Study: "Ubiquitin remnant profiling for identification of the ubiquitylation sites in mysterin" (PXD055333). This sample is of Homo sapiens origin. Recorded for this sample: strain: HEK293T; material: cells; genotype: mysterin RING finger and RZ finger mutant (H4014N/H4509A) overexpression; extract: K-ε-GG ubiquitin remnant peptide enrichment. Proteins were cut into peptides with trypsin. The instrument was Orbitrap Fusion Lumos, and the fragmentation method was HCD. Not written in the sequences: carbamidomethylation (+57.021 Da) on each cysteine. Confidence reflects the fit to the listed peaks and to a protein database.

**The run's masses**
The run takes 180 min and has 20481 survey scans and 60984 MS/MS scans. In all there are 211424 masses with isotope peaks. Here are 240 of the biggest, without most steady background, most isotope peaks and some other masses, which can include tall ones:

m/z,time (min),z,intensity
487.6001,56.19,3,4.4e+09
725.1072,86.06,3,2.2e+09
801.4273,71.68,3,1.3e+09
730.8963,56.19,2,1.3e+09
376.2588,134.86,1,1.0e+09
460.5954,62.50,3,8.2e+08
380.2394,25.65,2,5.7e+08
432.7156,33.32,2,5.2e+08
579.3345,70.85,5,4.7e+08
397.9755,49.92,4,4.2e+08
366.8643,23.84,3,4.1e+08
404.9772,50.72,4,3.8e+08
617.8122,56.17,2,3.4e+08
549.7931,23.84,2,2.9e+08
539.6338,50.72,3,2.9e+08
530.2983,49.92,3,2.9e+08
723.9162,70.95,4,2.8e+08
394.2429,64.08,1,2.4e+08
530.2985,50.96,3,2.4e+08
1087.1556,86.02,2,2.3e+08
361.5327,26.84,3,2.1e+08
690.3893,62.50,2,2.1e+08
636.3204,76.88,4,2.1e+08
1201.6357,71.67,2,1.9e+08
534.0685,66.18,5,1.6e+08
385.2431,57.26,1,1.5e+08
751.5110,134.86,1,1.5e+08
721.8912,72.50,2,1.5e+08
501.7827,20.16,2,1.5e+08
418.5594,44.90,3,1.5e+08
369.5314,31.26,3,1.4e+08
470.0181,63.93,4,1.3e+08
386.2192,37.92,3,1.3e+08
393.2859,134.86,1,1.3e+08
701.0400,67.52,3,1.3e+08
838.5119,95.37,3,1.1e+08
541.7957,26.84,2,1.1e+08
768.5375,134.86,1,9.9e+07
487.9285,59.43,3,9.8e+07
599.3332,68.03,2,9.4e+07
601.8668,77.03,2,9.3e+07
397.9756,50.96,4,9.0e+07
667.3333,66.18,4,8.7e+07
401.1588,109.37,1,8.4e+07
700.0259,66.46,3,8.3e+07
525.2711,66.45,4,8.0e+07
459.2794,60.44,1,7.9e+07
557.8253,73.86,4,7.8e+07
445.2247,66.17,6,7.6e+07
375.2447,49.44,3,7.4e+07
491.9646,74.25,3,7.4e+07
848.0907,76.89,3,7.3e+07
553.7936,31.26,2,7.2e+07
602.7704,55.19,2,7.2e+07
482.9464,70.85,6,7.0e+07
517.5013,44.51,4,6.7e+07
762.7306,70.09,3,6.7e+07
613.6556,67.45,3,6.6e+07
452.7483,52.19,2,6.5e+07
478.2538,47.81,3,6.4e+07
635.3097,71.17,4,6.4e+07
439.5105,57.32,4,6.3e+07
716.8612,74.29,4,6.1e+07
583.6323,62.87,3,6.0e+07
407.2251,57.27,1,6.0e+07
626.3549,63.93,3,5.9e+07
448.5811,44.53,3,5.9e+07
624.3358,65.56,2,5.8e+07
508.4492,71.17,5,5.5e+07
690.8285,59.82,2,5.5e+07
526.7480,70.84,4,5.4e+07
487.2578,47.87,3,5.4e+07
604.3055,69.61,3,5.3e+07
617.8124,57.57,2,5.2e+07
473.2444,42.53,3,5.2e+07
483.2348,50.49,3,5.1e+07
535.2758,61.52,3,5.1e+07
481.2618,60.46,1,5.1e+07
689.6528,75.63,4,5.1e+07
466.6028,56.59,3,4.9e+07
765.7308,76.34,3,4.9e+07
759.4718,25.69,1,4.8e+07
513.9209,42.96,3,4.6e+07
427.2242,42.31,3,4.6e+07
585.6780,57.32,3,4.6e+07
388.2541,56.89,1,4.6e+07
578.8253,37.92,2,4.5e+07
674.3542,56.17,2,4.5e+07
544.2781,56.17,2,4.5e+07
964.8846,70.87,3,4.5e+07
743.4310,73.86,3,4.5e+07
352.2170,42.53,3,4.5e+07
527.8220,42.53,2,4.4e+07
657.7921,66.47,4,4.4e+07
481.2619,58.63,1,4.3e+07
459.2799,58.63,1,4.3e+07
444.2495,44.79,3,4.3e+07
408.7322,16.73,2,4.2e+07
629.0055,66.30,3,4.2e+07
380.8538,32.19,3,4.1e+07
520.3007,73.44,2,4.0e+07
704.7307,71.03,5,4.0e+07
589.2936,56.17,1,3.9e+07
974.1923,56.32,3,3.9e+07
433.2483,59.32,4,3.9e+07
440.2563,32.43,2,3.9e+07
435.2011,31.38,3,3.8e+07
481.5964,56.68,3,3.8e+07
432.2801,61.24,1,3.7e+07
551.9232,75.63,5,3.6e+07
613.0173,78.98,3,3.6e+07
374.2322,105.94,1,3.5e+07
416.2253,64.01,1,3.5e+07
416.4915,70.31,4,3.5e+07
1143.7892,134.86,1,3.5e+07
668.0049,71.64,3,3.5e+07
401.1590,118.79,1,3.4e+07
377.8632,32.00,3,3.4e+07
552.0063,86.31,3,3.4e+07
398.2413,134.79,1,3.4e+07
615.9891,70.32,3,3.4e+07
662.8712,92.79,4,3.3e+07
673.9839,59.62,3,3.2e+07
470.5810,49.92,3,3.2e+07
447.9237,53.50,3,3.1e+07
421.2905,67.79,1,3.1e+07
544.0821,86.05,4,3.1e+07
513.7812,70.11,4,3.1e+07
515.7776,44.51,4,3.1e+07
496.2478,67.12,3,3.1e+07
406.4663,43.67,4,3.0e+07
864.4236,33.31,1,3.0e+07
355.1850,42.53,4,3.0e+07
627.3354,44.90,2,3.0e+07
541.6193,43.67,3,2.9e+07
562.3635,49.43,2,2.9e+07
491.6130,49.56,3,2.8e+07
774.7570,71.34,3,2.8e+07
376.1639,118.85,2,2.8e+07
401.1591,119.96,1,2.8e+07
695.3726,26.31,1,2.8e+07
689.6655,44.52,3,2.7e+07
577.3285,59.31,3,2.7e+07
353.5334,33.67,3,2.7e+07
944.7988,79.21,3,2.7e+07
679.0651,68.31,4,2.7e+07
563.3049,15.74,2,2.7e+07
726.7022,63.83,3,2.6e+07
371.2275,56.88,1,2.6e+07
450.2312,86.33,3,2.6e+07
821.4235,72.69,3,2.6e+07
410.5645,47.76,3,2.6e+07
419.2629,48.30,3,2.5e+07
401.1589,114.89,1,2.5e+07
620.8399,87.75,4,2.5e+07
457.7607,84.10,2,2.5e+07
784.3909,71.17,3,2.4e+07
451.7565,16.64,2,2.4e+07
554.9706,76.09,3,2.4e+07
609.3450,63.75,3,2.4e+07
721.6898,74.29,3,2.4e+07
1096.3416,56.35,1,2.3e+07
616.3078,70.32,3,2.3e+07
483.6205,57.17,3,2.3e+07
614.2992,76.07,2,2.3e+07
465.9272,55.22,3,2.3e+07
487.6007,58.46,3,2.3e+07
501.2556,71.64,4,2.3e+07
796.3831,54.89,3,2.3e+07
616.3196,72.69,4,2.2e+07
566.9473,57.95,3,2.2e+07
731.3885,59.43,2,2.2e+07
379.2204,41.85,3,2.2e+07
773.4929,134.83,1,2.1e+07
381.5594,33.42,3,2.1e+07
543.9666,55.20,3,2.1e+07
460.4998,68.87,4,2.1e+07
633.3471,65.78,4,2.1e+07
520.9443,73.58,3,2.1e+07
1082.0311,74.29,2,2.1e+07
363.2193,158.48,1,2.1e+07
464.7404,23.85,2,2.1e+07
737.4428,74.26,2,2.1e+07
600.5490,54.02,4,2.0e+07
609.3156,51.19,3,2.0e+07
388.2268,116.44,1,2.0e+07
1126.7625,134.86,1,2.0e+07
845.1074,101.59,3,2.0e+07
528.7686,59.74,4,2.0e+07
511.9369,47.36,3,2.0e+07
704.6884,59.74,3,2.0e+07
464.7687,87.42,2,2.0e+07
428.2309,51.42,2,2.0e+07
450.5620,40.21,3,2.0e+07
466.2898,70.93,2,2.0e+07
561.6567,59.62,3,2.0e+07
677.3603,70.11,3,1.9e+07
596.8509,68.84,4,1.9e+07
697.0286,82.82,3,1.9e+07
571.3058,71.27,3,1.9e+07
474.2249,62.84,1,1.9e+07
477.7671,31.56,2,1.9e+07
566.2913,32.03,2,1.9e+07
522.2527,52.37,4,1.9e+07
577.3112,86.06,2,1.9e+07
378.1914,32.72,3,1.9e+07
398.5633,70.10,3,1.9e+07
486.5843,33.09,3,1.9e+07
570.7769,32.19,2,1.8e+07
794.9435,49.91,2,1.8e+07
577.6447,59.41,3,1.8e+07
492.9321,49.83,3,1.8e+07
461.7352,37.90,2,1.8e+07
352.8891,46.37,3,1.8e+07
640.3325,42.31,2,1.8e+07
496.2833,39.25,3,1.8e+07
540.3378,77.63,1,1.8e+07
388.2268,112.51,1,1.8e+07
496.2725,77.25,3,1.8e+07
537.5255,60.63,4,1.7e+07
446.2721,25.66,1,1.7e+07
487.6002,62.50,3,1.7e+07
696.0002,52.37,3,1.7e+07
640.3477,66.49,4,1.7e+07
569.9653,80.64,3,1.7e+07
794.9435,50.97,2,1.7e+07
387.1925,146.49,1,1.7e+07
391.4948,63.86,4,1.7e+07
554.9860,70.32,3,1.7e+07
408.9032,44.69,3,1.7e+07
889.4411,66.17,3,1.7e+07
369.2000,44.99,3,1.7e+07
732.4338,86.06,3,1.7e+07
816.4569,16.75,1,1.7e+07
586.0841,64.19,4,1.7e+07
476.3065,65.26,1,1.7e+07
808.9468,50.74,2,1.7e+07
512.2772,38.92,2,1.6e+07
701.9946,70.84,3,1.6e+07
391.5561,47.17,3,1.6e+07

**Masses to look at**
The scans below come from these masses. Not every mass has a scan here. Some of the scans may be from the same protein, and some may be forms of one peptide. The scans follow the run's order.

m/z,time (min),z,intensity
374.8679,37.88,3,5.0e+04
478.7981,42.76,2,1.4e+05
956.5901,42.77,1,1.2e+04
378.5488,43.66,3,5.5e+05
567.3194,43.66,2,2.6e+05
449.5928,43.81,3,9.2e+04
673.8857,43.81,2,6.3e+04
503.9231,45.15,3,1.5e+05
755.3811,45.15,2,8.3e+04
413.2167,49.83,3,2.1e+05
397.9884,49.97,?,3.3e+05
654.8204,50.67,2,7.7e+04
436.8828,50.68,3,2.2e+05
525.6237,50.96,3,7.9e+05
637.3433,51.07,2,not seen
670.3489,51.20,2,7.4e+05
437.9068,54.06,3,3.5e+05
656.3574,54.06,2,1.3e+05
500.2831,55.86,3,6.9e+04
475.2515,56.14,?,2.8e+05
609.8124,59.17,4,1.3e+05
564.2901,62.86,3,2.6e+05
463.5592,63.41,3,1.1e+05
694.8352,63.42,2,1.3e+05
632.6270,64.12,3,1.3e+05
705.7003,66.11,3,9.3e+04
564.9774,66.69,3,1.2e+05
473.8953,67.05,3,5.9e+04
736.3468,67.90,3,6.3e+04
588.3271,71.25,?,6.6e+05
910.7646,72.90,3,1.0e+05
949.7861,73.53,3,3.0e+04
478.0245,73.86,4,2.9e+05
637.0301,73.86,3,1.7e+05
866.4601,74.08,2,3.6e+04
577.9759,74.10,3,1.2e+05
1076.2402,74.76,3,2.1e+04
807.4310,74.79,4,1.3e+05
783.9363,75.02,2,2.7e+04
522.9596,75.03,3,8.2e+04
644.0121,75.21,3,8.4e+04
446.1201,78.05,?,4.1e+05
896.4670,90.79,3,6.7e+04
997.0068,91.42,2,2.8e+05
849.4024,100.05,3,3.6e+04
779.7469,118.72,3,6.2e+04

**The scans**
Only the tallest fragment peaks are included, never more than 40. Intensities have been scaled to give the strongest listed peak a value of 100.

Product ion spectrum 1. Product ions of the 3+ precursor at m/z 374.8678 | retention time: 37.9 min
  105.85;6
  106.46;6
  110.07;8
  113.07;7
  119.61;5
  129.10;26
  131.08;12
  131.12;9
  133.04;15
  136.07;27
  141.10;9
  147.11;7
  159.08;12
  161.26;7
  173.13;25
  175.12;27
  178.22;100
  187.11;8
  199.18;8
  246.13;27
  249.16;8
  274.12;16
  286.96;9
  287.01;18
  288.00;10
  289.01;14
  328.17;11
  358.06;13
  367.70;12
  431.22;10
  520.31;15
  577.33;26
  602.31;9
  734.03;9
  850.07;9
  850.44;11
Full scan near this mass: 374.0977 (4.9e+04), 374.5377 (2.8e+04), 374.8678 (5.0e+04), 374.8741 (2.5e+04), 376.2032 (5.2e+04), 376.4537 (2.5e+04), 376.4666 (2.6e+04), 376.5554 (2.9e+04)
Fragment annotation: nothing assigned
First choice: no confident match

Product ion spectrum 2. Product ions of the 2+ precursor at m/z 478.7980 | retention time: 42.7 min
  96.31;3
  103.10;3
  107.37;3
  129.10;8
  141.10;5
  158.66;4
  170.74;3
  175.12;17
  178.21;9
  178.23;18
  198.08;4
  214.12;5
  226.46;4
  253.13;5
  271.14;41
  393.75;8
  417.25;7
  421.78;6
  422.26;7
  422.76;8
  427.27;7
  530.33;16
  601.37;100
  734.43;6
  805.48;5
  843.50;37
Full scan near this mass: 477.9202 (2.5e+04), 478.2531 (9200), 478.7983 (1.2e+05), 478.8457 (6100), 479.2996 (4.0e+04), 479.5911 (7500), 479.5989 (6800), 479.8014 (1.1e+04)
Fragment annotation: 601.37 -> y5+; 843.50 -> y6+; 175.12 -> y1+; 530.33 -> y4+; 417.25 -> y3+; 427.27 -> b3+; 422.26 -> y6++
First choice: IK(+114.04)ALLER
Reliability: 0.90

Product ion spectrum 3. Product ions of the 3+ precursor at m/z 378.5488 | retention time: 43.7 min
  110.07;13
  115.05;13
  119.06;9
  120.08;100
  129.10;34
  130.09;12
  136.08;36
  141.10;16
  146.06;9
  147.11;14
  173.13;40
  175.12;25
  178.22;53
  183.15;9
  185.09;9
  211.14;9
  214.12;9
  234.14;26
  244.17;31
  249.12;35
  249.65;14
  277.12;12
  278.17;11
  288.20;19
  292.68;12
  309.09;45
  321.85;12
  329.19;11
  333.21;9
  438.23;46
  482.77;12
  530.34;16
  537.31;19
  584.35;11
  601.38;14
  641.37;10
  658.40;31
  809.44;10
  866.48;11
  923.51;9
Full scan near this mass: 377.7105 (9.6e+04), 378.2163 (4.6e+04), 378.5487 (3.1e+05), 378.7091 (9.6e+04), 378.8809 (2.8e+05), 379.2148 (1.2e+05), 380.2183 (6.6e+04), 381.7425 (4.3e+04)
Fragment annotation: 120.08 -> imm(F); 438.23 -> y4+; 129.10 -> y1-H2O+; 234.14 -> y2+; 537.31 -> y5+; 147.11 -> y1+; 130.09 -> y1-NH3+; 923.51 -> y8+; 211.14 -> b2+; 183.15 -> a2+
First choice: LPSGK(+114.04)VGFSK
Reliability: 0.99

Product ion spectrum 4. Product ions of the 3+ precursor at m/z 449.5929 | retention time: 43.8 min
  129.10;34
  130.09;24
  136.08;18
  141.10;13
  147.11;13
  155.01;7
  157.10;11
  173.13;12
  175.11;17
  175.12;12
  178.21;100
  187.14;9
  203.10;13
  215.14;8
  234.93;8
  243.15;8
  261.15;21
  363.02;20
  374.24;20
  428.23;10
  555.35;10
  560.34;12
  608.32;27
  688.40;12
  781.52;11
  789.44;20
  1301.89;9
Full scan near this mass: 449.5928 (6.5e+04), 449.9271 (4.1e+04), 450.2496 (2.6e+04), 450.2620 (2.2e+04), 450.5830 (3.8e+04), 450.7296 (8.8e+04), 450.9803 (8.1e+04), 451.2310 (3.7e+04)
Fragment annotation: 129.10 -> y1-H2O+; 130.09 -> y1-NH3+; 261.15 -> y2+; 789.44 -> y8+; 374.24 -> y3+; 175.11 -> a2+; 147.11 -> y1+; 203.10 -> b2+; 688.40 -> y7+; 560.34 -> y5+; 243.15 -> y2-H2O+
First choice: TTIK(+114.04)TGASVLNK
Reliability: 0.99

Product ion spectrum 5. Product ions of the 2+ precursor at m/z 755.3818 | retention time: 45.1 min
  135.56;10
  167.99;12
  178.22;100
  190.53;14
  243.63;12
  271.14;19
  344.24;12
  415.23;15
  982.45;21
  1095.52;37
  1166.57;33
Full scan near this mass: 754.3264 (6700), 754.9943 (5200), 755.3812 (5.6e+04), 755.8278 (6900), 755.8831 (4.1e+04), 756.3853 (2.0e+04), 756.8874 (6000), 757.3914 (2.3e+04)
Fragment annotation: 1095.52 -> y9+; 1166.57 -> y10+; 982.45 -> y8+; 415.23 -> b3+
First choice: TK(+114.04)ALIDYENSNK
Reliability: 0.90

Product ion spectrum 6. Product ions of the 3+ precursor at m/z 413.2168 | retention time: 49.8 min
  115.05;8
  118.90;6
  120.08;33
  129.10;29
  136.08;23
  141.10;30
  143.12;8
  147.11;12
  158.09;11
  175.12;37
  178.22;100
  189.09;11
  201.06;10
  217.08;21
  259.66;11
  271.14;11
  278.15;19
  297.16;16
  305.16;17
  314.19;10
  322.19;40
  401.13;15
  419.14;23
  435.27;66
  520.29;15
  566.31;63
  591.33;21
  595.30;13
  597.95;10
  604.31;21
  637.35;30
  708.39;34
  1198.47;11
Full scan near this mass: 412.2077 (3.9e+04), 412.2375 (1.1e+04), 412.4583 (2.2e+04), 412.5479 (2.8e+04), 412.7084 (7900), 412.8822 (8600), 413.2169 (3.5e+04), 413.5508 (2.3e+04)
Fragment annotation: 435.27 -> y3+; 566.31 -> y4+; 322.19 -> y2+; 175.12 -> y1+; 708.39 -> y6+; 120.08 -> imm(F); 637.35 -> y5+; 217.08 -> int(SE); 305.16 -> y2-NH3+; 189.09 -> int(SE-CO); 158.09 -> y1-NH3+
First choice: ASEK(+114.04)AAMLFR
Reliability: 0.99

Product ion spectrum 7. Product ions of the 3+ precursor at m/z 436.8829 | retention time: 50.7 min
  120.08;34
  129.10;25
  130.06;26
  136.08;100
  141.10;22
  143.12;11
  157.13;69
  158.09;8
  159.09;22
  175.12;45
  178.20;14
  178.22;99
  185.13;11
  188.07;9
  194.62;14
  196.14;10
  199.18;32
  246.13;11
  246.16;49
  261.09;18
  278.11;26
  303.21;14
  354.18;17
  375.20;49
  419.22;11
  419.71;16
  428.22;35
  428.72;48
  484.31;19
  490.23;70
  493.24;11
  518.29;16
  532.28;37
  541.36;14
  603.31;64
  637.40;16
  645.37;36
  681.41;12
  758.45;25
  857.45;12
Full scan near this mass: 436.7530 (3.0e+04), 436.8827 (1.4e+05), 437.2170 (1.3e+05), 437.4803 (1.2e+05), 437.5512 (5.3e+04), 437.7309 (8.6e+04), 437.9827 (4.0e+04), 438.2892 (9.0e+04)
Fragment annotation: 136.08 -> imm(Y); 490.23 -> y4+; 603.31 -> y5+; 246.16 -> y2+; 375.20 -> y3+; 175.12 -> y1+; 278.11 -> b2+; 159.09 -> imm(W); 261.09 -> b2-NH3+; 158.09 -> y1-NH3+
First choice: YNWK(+114.04)LDEAR
Reliability: 0.99

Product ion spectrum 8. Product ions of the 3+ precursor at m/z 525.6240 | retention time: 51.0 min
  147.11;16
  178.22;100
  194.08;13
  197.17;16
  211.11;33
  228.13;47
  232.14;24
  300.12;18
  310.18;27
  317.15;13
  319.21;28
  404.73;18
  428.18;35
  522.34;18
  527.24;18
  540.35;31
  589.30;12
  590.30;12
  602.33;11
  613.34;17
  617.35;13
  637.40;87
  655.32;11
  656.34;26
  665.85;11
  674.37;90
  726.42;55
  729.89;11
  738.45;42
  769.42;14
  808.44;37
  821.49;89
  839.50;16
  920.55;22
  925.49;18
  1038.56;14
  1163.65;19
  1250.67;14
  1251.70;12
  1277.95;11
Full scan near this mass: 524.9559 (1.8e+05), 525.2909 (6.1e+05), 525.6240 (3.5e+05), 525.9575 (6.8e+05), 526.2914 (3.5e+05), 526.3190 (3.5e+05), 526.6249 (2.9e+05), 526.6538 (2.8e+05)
Fragment annotation: 674.37 -> y11++; 821.49 -> y6+; 228.13 -> b2+; 428.18 -> int(QPSD); 211.11 -> b2-NH3+; 310.18 -> y2+; 920.55 -> y7+; 1163.65 -> y9+; 300.12 -> int(PSD); 527.24 -> b5+; 522.34 -> y4+; 147.11 -> y1+; 1250.67 -> y10+; 665.85 -> y11-NH3++; 729.89 -> y12-NH3++
First choice: VQPSDQVGK(+114.04)VIYK
Reliability: 0.99

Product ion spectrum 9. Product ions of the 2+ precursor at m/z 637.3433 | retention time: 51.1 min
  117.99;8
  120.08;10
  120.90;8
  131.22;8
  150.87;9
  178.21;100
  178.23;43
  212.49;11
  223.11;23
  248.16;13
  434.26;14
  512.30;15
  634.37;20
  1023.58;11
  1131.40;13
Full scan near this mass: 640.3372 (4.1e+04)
Fragment annotation: 223.11 -> a2+; 634.37 -> y6+; 512.30 -> y8++; 434.26 -> y4+; 248.16 -> y2+; 1023.58 -> y8+; 120.08 -> imm(F)
First choice: SYFK(+114.04)SISVTK
Reliability: 0.90

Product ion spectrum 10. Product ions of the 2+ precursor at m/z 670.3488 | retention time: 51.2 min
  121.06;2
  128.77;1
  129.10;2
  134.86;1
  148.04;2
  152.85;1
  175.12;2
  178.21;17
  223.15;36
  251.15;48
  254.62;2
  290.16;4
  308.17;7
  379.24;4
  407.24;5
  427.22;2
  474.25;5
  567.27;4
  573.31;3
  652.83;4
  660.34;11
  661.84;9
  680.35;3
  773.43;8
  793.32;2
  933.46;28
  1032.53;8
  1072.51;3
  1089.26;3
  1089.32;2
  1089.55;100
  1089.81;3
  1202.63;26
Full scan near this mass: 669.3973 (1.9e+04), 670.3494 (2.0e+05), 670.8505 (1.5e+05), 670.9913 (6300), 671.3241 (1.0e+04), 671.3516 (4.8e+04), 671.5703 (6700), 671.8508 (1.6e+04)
Fragment annotation: 1089.55 -> y10+; 251.15 -> b2+; 223.15 -> a2+; 933.46 -> y8+; 1202.63 -> y11+; 660.34 -> y6+; 661.84 -> precursor-NH3++; 773.43 -> y7+; 1032.53 -> y9+; 308.17 -> b3+; 407.24 -> b4+; 474.25 -> y4+; 290.16 -> b3-H2O+; 379.24 -> a4+; 567.27 -> b5+; 680.35 -> b6+; 573.31 -> y5+; 175.12 -> y1+
First choice: HIGVCISVANNR
Reliability: 0.50
Close rivals: HLGVCISVANNR - 0.50

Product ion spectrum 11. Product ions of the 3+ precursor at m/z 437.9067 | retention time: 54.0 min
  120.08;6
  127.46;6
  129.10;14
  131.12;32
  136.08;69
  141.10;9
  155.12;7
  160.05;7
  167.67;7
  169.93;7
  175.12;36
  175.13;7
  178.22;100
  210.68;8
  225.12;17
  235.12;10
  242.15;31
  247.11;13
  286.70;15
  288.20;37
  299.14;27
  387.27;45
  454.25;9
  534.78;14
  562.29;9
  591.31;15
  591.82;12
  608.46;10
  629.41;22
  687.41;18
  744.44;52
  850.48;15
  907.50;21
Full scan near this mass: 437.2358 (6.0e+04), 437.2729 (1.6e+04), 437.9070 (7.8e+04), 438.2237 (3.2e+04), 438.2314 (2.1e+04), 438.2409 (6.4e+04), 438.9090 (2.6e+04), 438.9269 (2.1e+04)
Fragment annotation: 136.08 -> imm(Y); 744.44 -> y5+; 387.27 -> y3+; 288.20 -> y2+; 175.12 -> y1+; 242.15 -> b2+; 629.41 -> y4+; 907.50 -> y6+; 225.12 -> b2-NH3+; 591.31 -> y8-NH3++; 454.25 -> y6++
First choice: LQYYDK(+114.04)VLR
Reliability: 0.99

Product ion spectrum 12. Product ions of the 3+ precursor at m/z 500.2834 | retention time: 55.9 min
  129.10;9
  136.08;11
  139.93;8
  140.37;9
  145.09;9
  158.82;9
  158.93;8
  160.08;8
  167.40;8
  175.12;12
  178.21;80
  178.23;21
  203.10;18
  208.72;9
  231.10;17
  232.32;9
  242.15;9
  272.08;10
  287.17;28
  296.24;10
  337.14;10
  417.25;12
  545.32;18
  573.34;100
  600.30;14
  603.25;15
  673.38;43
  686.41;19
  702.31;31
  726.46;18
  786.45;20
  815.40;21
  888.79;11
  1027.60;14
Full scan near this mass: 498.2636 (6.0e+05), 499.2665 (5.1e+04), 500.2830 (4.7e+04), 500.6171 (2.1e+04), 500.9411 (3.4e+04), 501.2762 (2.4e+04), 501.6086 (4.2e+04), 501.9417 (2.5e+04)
Fragment annotation: 673.38 -> y4+; 786.45 -> y5+; 545.32 -> y3+; 203.10 -> a2+; 231.10 -> b2+; 1027.60 -> y7+; 600.30 -> b5+; 417.25 -> y2+; 175.12 -> y1+
First choice: TELQQLIQQK(+114.04)R
Reliability: 0.99

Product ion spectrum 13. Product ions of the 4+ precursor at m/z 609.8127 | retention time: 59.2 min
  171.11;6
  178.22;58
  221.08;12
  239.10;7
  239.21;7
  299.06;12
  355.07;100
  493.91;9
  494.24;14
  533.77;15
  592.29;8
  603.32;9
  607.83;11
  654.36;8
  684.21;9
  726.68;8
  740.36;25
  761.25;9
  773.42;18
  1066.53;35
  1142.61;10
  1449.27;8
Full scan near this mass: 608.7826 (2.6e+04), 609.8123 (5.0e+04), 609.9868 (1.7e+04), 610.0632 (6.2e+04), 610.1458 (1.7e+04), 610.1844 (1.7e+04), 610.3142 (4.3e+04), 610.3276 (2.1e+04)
Fragment annotation: 1066.53 -> y10+; 740.36 -> y14++; 773.42 -> b7+; 533.77 -> y10++; 493.91 -> y14+++; 171.11 -> b2+
First choice: GLGK(+114.04)GFVPSPTSQPGGHESLVDR
Reliability: 0.60

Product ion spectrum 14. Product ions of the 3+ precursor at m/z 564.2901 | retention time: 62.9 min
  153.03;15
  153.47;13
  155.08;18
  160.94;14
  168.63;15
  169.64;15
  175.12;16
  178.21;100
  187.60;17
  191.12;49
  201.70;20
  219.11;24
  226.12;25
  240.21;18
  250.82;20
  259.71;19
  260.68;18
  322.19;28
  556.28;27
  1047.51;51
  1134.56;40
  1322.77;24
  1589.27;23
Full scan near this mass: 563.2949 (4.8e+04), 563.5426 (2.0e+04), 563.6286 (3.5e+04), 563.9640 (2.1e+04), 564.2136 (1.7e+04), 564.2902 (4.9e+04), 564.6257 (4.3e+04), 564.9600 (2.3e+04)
Fragment annotation: 1047.51 -> y8+; 191.12 -> a2+; 1134.56 -> y9+; 322.19 -> y2+; 219.11 -> b2+; 175.12 -> y1+
First choice: AFAGPLSPAK(+114.04)AEDFR
Reliability: 0.90

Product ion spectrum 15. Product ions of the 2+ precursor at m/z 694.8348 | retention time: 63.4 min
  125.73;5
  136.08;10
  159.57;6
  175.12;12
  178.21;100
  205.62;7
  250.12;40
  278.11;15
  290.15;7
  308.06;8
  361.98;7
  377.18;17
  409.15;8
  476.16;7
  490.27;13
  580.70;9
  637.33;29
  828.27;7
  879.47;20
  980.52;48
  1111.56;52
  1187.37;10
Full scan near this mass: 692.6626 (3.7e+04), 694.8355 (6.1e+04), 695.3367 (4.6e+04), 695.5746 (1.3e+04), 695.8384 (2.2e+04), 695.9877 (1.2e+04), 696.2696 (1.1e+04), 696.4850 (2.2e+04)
Fragment annotation: 1111.56 -> y8+; 980.52 -> y7+; 250.12 -> a2+; 637.33 -> y5+; 879.47 -> y6+; 377.18 -> y3+; 278.11 -> b2+; 490.27 -> y4+; 175.12 -> y1+; 136.08 -> imm(Y); 409.15 -> b3+; 290.15 -> y2+
First choice: NYMTK(+114.04)FLSDR
Reliability: 0.99

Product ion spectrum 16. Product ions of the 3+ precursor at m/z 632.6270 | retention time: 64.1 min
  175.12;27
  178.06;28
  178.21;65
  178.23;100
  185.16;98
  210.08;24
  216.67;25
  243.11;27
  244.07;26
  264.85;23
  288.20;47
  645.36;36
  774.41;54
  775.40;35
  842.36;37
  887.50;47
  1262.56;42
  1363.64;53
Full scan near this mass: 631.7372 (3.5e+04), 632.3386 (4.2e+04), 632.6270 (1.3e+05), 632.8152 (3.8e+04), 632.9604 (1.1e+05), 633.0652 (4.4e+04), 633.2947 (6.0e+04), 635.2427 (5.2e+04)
Fragment annotation: 185.16 -> a2+; 774.41 -> y5+; 1363.64 -> y10+; 288.20 -> y2+; 887.50 -> y6+; 842.36 -> y12++; 645.36 -> y4+; 175.12 -> y1+
First choice: VICCTEDMLEK(+114.04)DLR
Reliability: 0.99

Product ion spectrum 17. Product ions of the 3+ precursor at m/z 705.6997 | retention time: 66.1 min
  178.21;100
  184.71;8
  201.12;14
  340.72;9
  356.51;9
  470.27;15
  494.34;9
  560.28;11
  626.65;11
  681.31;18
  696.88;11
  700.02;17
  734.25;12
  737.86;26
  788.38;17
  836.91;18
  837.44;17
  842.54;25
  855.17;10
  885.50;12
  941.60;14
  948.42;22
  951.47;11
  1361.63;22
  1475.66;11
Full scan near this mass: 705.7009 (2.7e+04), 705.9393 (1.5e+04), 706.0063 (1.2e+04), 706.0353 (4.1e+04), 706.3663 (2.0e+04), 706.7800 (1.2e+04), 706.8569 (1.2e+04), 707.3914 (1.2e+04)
Fragment annotation: 737.86 -> y11++; 948.42 -> y7+; 1361.63 -> y10+; 836.91 -> y13++; 681.31 -> y10++; 788.38 -> y6+; 700.02 -> precursor-NH3+++; 201.12 -> a2+; 560.28 -> y4+
First choice: EVTIVVLGNK(+114.04)CDLQEQR
Reliability: 0.90

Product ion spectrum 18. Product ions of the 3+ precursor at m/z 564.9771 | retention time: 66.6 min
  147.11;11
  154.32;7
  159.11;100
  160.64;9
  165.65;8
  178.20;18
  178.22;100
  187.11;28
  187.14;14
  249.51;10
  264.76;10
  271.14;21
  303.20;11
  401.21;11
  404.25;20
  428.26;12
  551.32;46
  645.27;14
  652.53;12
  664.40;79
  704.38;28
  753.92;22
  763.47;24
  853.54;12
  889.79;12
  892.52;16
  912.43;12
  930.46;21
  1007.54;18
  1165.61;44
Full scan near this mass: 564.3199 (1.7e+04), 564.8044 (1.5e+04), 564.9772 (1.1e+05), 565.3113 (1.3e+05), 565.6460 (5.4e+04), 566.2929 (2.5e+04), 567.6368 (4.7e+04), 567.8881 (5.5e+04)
Fragment annotation: 159.11 -> a2+; 664.40 -> y6+; 551.32 -> y5+; 1165.61 -> y11+; 704.38 -> y12++; 187.11 -> b2+; 763.47 -> y7+; 753.92 -> y13++; 930.46 -> b8+; 404.25 -> y4+; 1007.54 -> y9+; 892.52 -> y8+; 912.43 -> b8-H2O+; 401.21 -> b7++; 147.11 -> y1+; 303.20 -> y3+
First choice: SVVK(+114.04)SADEVLFTGVK
Reliability: 0.99

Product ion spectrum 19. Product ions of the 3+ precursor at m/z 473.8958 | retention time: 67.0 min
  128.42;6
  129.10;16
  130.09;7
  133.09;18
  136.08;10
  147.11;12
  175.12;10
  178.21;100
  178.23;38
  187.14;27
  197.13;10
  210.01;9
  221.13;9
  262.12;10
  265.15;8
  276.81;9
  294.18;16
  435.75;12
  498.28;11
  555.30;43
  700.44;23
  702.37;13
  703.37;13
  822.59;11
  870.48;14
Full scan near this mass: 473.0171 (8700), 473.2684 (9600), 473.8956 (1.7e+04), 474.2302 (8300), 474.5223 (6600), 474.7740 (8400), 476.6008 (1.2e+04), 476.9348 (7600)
Fragment annotation: 555.30 -> y5+; 294.18 -> y2+; 129.10 -> y1-H2O+; 702.37 -> y6+; 147.11 -> y1+; 498.28 -> y4+; 262.12 -> int(FGG); 221.13 -> y3++; 130.09 -> y1-NH3+
First choice: NTK(+114.04)EMFGGFFK
Reliability: 0.99

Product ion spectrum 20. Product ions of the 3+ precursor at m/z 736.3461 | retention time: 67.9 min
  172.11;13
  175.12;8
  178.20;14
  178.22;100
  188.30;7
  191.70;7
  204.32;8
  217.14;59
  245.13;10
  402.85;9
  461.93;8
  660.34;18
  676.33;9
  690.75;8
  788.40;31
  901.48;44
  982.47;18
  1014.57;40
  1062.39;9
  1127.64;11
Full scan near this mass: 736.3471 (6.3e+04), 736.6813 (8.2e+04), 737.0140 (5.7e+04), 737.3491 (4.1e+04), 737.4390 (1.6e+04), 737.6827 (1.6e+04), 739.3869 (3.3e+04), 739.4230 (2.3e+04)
Fragment annotation: nothing assigned
First choice: unknown

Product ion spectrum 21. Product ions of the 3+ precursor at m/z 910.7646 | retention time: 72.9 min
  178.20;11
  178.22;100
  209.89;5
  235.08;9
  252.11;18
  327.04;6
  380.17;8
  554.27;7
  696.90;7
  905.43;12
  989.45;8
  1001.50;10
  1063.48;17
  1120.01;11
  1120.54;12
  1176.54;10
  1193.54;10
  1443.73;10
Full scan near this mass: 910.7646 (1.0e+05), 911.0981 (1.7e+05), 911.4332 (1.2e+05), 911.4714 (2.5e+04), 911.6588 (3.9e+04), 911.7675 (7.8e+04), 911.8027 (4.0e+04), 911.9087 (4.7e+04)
Fragment annotation: nothing assigned
First choice: no reliable match

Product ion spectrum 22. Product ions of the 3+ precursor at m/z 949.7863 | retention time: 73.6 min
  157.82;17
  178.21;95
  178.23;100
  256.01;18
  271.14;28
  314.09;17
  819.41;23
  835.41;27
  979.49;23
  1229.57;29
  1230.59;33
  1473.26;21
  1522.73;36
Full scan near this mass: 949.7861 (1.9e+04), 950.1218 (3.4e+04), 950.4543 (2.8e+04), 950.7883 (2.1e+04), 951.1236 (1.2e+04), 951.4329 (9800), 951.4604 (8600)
Fragment annotation: 1522.73 -> y13+; 1229.57 -> y21++; 271.14 -> b4-NH3++; 835.41 -> b6+; 979.49 -> y8+
First choice: FK(+114.04)PAYNPYTEPSMEVFSYHQGLK
Reliability: 0.60

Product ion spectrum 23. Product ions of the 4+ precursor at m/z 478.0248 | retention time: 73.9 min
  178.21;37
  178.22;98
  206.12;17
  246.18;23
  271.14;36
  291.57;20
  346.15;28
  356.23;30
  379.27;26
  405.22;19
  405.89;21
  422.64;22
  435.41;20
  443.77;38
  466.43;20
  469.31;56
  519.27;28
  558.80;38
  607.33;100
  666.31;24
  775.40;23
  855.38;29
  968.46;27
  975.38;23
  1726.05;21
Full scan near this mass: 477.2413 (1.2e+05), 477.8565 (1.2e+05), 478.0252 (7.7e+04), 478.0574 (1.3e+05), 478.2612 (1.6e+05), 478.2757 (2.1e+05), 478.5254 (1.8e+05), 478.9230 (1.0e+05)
Fragment annotation: 607.33 -> y10++; 469.31 -> b3+; 443.77 -> y7++; 558.80 -> y9++; 356.23 -> b2+; 246.18 -> y2+; 405.22 -> y10+++
First choice: LK(+114.04)LLNPDDLREEIVK
Reliability: 0.90

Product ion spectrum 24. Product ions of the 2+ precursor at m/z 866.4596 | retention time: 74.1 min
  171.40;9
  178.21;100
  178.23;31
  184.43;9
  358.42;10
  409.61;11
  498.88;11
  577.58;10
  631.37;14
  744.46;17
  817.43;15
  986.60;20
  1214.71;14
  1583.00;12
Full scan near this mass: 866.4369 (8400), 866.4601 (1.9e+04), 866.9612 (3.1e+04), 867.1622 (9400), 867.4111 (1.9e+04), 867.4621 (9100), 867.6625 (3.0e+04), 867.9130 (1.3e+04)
Fragment annotation: 986.60 -> y7+; 744.46 -> y6+; 1214.71 -> y9+; 631.37 -> y5+
First choice: VSSDEDLK(+114.04)LTELLR
Reliability: 0.90

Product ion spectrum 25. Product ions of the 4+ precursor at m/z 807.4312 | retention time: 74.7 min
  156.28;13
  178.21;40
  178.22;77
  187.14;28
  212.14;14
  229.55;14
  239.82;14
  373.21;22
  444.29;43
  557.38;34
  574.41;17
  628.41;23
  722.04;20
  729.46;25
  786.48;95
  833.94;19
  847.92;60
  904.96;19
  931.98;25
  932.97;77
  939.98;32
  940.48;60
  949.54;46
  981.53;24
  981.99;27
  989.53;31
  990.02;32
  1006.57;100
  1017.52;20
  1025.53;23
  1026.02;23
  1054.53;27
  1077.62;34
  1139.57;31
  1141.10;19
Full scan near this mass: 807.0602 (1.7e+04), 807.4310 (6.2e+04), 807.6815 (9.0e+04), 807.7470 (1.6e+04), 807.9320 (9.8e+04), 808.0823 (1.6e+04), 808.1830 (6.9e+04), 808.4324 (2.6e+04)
Fragment annotation: 1006.57 -> y10+; 786.48 -> y8+; 932.97 -> b18++; 949.54 -> y9+; 444.29 -> y4+; 557.38 -> y5+; 1077.62 -> y11+; 1139.57 -> b23++; 989.53 -> b19++; 729.46 -> y7+; 628.41 -> y6+
First choice: VAPSGGK(+114.04)VTVLTHCNTGALATAGYGTALGVIR
Reliability: 0.90

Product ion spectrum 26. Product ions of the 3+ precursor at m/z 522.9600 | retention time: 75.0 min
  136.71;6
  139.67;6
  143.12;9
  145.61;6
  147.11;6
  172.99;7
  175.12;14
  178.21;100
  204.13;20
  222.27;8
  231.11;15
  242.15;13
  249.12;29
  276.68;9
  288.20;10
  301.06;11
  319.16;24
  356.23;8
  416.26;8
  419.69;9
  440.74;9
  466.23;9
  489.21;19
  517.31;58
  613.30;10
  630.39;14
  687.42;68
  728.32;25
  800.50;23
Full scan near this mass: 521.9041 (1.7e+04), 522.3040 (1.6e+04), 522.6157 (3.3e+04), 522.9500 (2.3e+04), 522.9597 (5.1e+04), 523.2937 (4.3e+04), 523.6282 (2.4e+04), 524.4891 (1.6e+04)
Fragment annotation: 687.42 -> y6+; 517.31 -> y4+; 249.12 -> a2+; 800.50 -> y7+; 175.12 -> y1+; 630.39 -> y5+; 242.15 -> int(QL); 288.20 -> y2+; 356.23 -> int(K(+114.04)L); 416.26 -> y3+
First choice: EFFTK(+114.04)LGITQLR
Reliability: 0.99

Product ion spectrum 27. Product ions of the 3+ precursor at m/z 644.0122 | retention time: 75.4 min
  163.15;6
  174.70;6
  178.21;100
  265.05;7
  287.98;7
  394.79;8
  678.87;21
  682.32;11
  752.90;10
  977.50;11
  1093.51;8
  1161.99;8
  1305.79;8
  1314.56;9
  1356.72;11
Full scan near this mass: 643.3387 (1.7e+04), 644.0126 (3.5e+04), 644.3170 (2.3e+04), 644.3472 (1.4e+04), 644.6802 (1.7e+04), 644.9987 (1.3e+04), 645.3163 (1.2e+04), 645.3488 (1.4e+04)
Fragment annotation: 678.87 -> y11++; 1356.72 -> b11+
First choice: NQALFPACVLK(+114.04)NAELK
Reliability: 0.40
Close rivals: NQALFPACVLKNAELK(+114.04) - 0.20

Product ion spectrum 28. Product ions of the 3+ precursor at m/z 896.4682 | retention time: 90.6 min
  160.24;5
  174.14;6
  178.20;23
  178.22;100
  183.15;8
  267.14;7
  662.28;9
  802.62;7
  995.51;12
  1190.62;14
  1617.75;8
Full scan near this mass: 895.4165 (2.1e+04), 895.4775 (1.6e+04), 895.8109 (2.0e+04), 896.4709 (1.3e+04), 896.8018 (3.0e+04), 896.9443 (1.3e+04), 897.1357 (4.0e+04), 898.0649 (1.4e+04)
Fragment annotation: 1190.62 -> y9+; 183.15 -> a2+; 267.14 -> y4++
First choice: LPPYDIPGMVSVVELK(+114.04)QSSVMQR
Reliability: 0.60

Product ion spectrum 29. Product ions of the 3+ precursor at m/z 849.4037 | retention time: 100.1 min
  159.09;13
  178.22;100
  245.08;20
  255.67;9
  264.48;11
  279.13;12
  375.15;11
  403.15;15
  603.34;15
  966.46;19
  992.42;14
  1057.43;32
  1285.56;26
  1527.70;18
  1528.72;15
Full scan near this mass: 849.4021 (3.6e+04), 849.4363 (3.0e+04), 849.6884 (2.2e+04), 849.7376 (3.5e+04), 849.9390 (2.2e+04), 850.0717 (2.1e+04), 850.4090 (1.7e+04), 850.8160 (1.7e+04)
Fragment annotation: 1057.43 -> y8+; 1285.56 -> y10+; 966.46 -> y15++; 1527.70 -> y11+; 403.15 -> b4+
First choice: SADEVLFTGVK(+114.04)EVDDFFEQEK
Reliability: 0.90

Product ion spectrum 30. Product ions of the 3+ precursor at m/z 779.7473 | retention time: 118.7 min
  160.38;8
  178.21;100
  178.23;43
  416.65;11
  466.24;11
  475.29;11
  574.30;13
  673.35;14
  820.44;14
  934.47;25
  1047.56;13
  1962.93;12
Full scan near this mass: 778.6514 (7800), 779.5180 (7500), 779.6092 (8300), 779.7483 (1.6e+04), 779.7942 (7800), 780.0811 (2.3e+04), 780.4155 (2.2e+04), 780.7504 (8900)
Fragment annotation: 934.47 -> y8+; 673.35 -> y6+; 820.44 -> y7+; 1047.56 -> y9+; 574.30 -> y5+
First choice: QM(+15.99)VFGVVTAIDLLNFVAAQER
Reliability: 0.90

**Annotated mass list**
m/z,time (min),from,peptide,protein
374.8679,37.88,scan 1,no label,-
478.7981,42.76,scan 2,IK(+114.04)ALLER,SYNCRIP (or a close relative)
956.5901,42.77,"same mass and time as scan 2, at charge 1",IK(+114.04)ALLER,SYNCRIP (or a close relative)
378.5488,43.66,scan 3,LPSGK(+114.04)VGFSK,FARSA
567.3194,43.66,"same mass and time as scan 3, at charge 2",LPSGK(+114.04)VGFSK,FARSA
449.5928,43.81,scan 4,TTIK(+114.04)TGASVLNK,DDX1
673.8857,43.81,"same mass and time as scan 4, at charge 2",TTIK(+114.04)TGASVLNK,DDX1
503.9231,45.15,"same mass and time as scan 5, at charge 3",TK(+114.04)ALIDYENSNK,SNX5
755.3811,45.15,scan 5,TK(+114.04)ALIDYENSNK,SNX5
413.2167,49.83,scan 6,ASEK(+114.04)AAMLFR,PIK3R4
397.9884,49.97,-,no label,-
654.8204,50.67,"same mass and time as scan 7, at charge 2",YNWK(+114.04)LDEAR,FARSA
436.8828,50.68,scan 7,YNWK(+114.04)LDEAR,FARSA
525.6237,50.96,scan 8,VQPSDQVGK(+114.04)VIYK,CBS
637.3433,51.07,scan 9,SYFK(+114.04)SISVTK,HAX1
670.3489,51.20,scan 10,HIGVCISVANNR (I or L uncertain),SYNCRIP (or a close relative)
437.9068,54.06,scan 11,LQYYDK(+114.04)VLR,NUP160
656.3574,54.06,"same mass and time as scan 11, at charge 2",LQYYDK(+114.04)VLR,NUP160
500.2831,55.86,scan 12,TELQQLIQQK(+114.04)R,PIK3R4
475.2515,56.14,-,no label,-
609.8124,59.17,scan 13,GLGK(+114.04)GFVPSPTSQPGGHESLVDR (uncertain),"VARS1, if the peptide is right"
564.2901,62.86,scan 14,AFAGPLSPAK(+114.04)AEDFR,ANKLE2
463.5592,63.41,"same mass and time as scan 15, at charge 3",NYMTK(+114.04)FLSDR,CBS
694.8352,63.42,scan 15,NYMTK(+114.04)FLSDR,CBS
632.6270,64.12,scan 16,VICCTEDMLEK(+114.04)DLR,MRI1
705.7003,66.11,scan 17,EVTIVVLGNK(+114.04)CDLQEQR,NKIRAS2
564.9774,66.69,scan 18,SVVK(+114.04)SADEVLFTGVK,SNX5
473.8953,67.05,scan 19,NTK(+114.04)EMFGGFFK,SNX5
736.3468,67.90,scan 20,no label,-
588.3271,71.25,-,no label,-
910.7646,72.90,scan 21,no label,-
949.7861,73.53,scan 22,FK(+114.04)PAYNPYTEPSMEVFSYHQGLK (uncertain),"FARSA, if the peptide is right"
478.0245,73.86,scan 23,LK(+114.04)LLNPDDLREEIVK,ANKLE2
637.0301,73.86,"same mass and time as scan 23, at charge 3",LK(+114.04)LLNPDDLREEIVK,ANKLE2
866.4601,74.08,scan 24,VSSDEDLK(+114.04)LTELLR,SNX5
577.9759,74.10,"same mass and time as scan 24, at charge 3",VSSDEDLK(+114.04)LTELLR,SNX5
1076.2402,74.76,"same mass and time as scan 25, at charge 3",VAPSGGK(+114.04)VTVLTHCNTGALATAGYGTALGVIR,MRI1
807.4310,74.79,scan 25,VAPSGGK(+114.04)VTVLTHCNTGALATAGYGTALGVIR,MRI1
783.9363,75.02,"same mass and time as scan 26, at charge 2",EFFTK(+114.04)LGITQLR,FARSA
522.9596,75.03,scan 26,EFFTK(+114.04)LGITQLR,FARSA
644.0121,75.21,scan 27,NQALFPACVLK(+114.04)NAELK (only a guess),"DDX1, if the peptide is right"
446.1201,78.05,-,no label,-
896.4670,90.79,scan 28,LPPYDIPGMVSVVELK(+114.04)QSSVMQR (uncertain),"NUP160, if the peptide is right"
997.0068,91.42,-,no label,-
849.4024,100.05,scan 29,SADEVLFTGVK(+114.04)EVDDFFEQEK,SNX5
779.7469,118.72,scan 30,QM(+15.99)VFGVVTAIDLLNFVAAQER,CBS

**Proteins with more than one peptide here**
- Scans 2 and 10: 2 peptides of Heterogeneous nuclear ribonucleoprotein Q (SYNCRIP, O60506). These scans cover residues 124-130 and 233-244 of its 623 residues. Each could also come from a close relative.
- Scans 3, 7 and 26: 3 peptides of Phenylalanine--tRNA ligase alpha subunit (FARSA, Q9Y285). These scans cover residues 97-106, 312-320 and 393-404 of its 508 residues. Scan 22 may belong here too.
- Scans 5, 18, 19, 24 and 29: 5 peptides of Sorting nexin-5 (SNX5, Q9Y5X3). These scans cover residues 178-213, 283-296 and 313-324 of its 404 residues.
- Scans 6 and 12: 2 peptides of Phosphoinositide 3-kinase regulatory subunit 4 (PIK3R4, Q99570). These scans cover residues 94-103 and 942-952 of its 1358 residues.
- Scans 8, 15 and 30: 3 peptides of Cystathionine beta-synthase (CBS, P35520). These scans cover residues 380-389, 473-485 and 528-548 of its 551 residues.
- Scans 14 and 23: 2 peptides of Ankyrin repeat and LEM domain-containing protein 2 (ANKLE2, Q86XL3). These scans cover residues 72-86 and 522-536 of its 938 residues.
- Scans 16 and 25: 2 peptides of Methylthioribose-1-phosphate isomerase (MRI1, Q9BV20). These scans cover residues 125-138 and 155-186 of its 369 residues.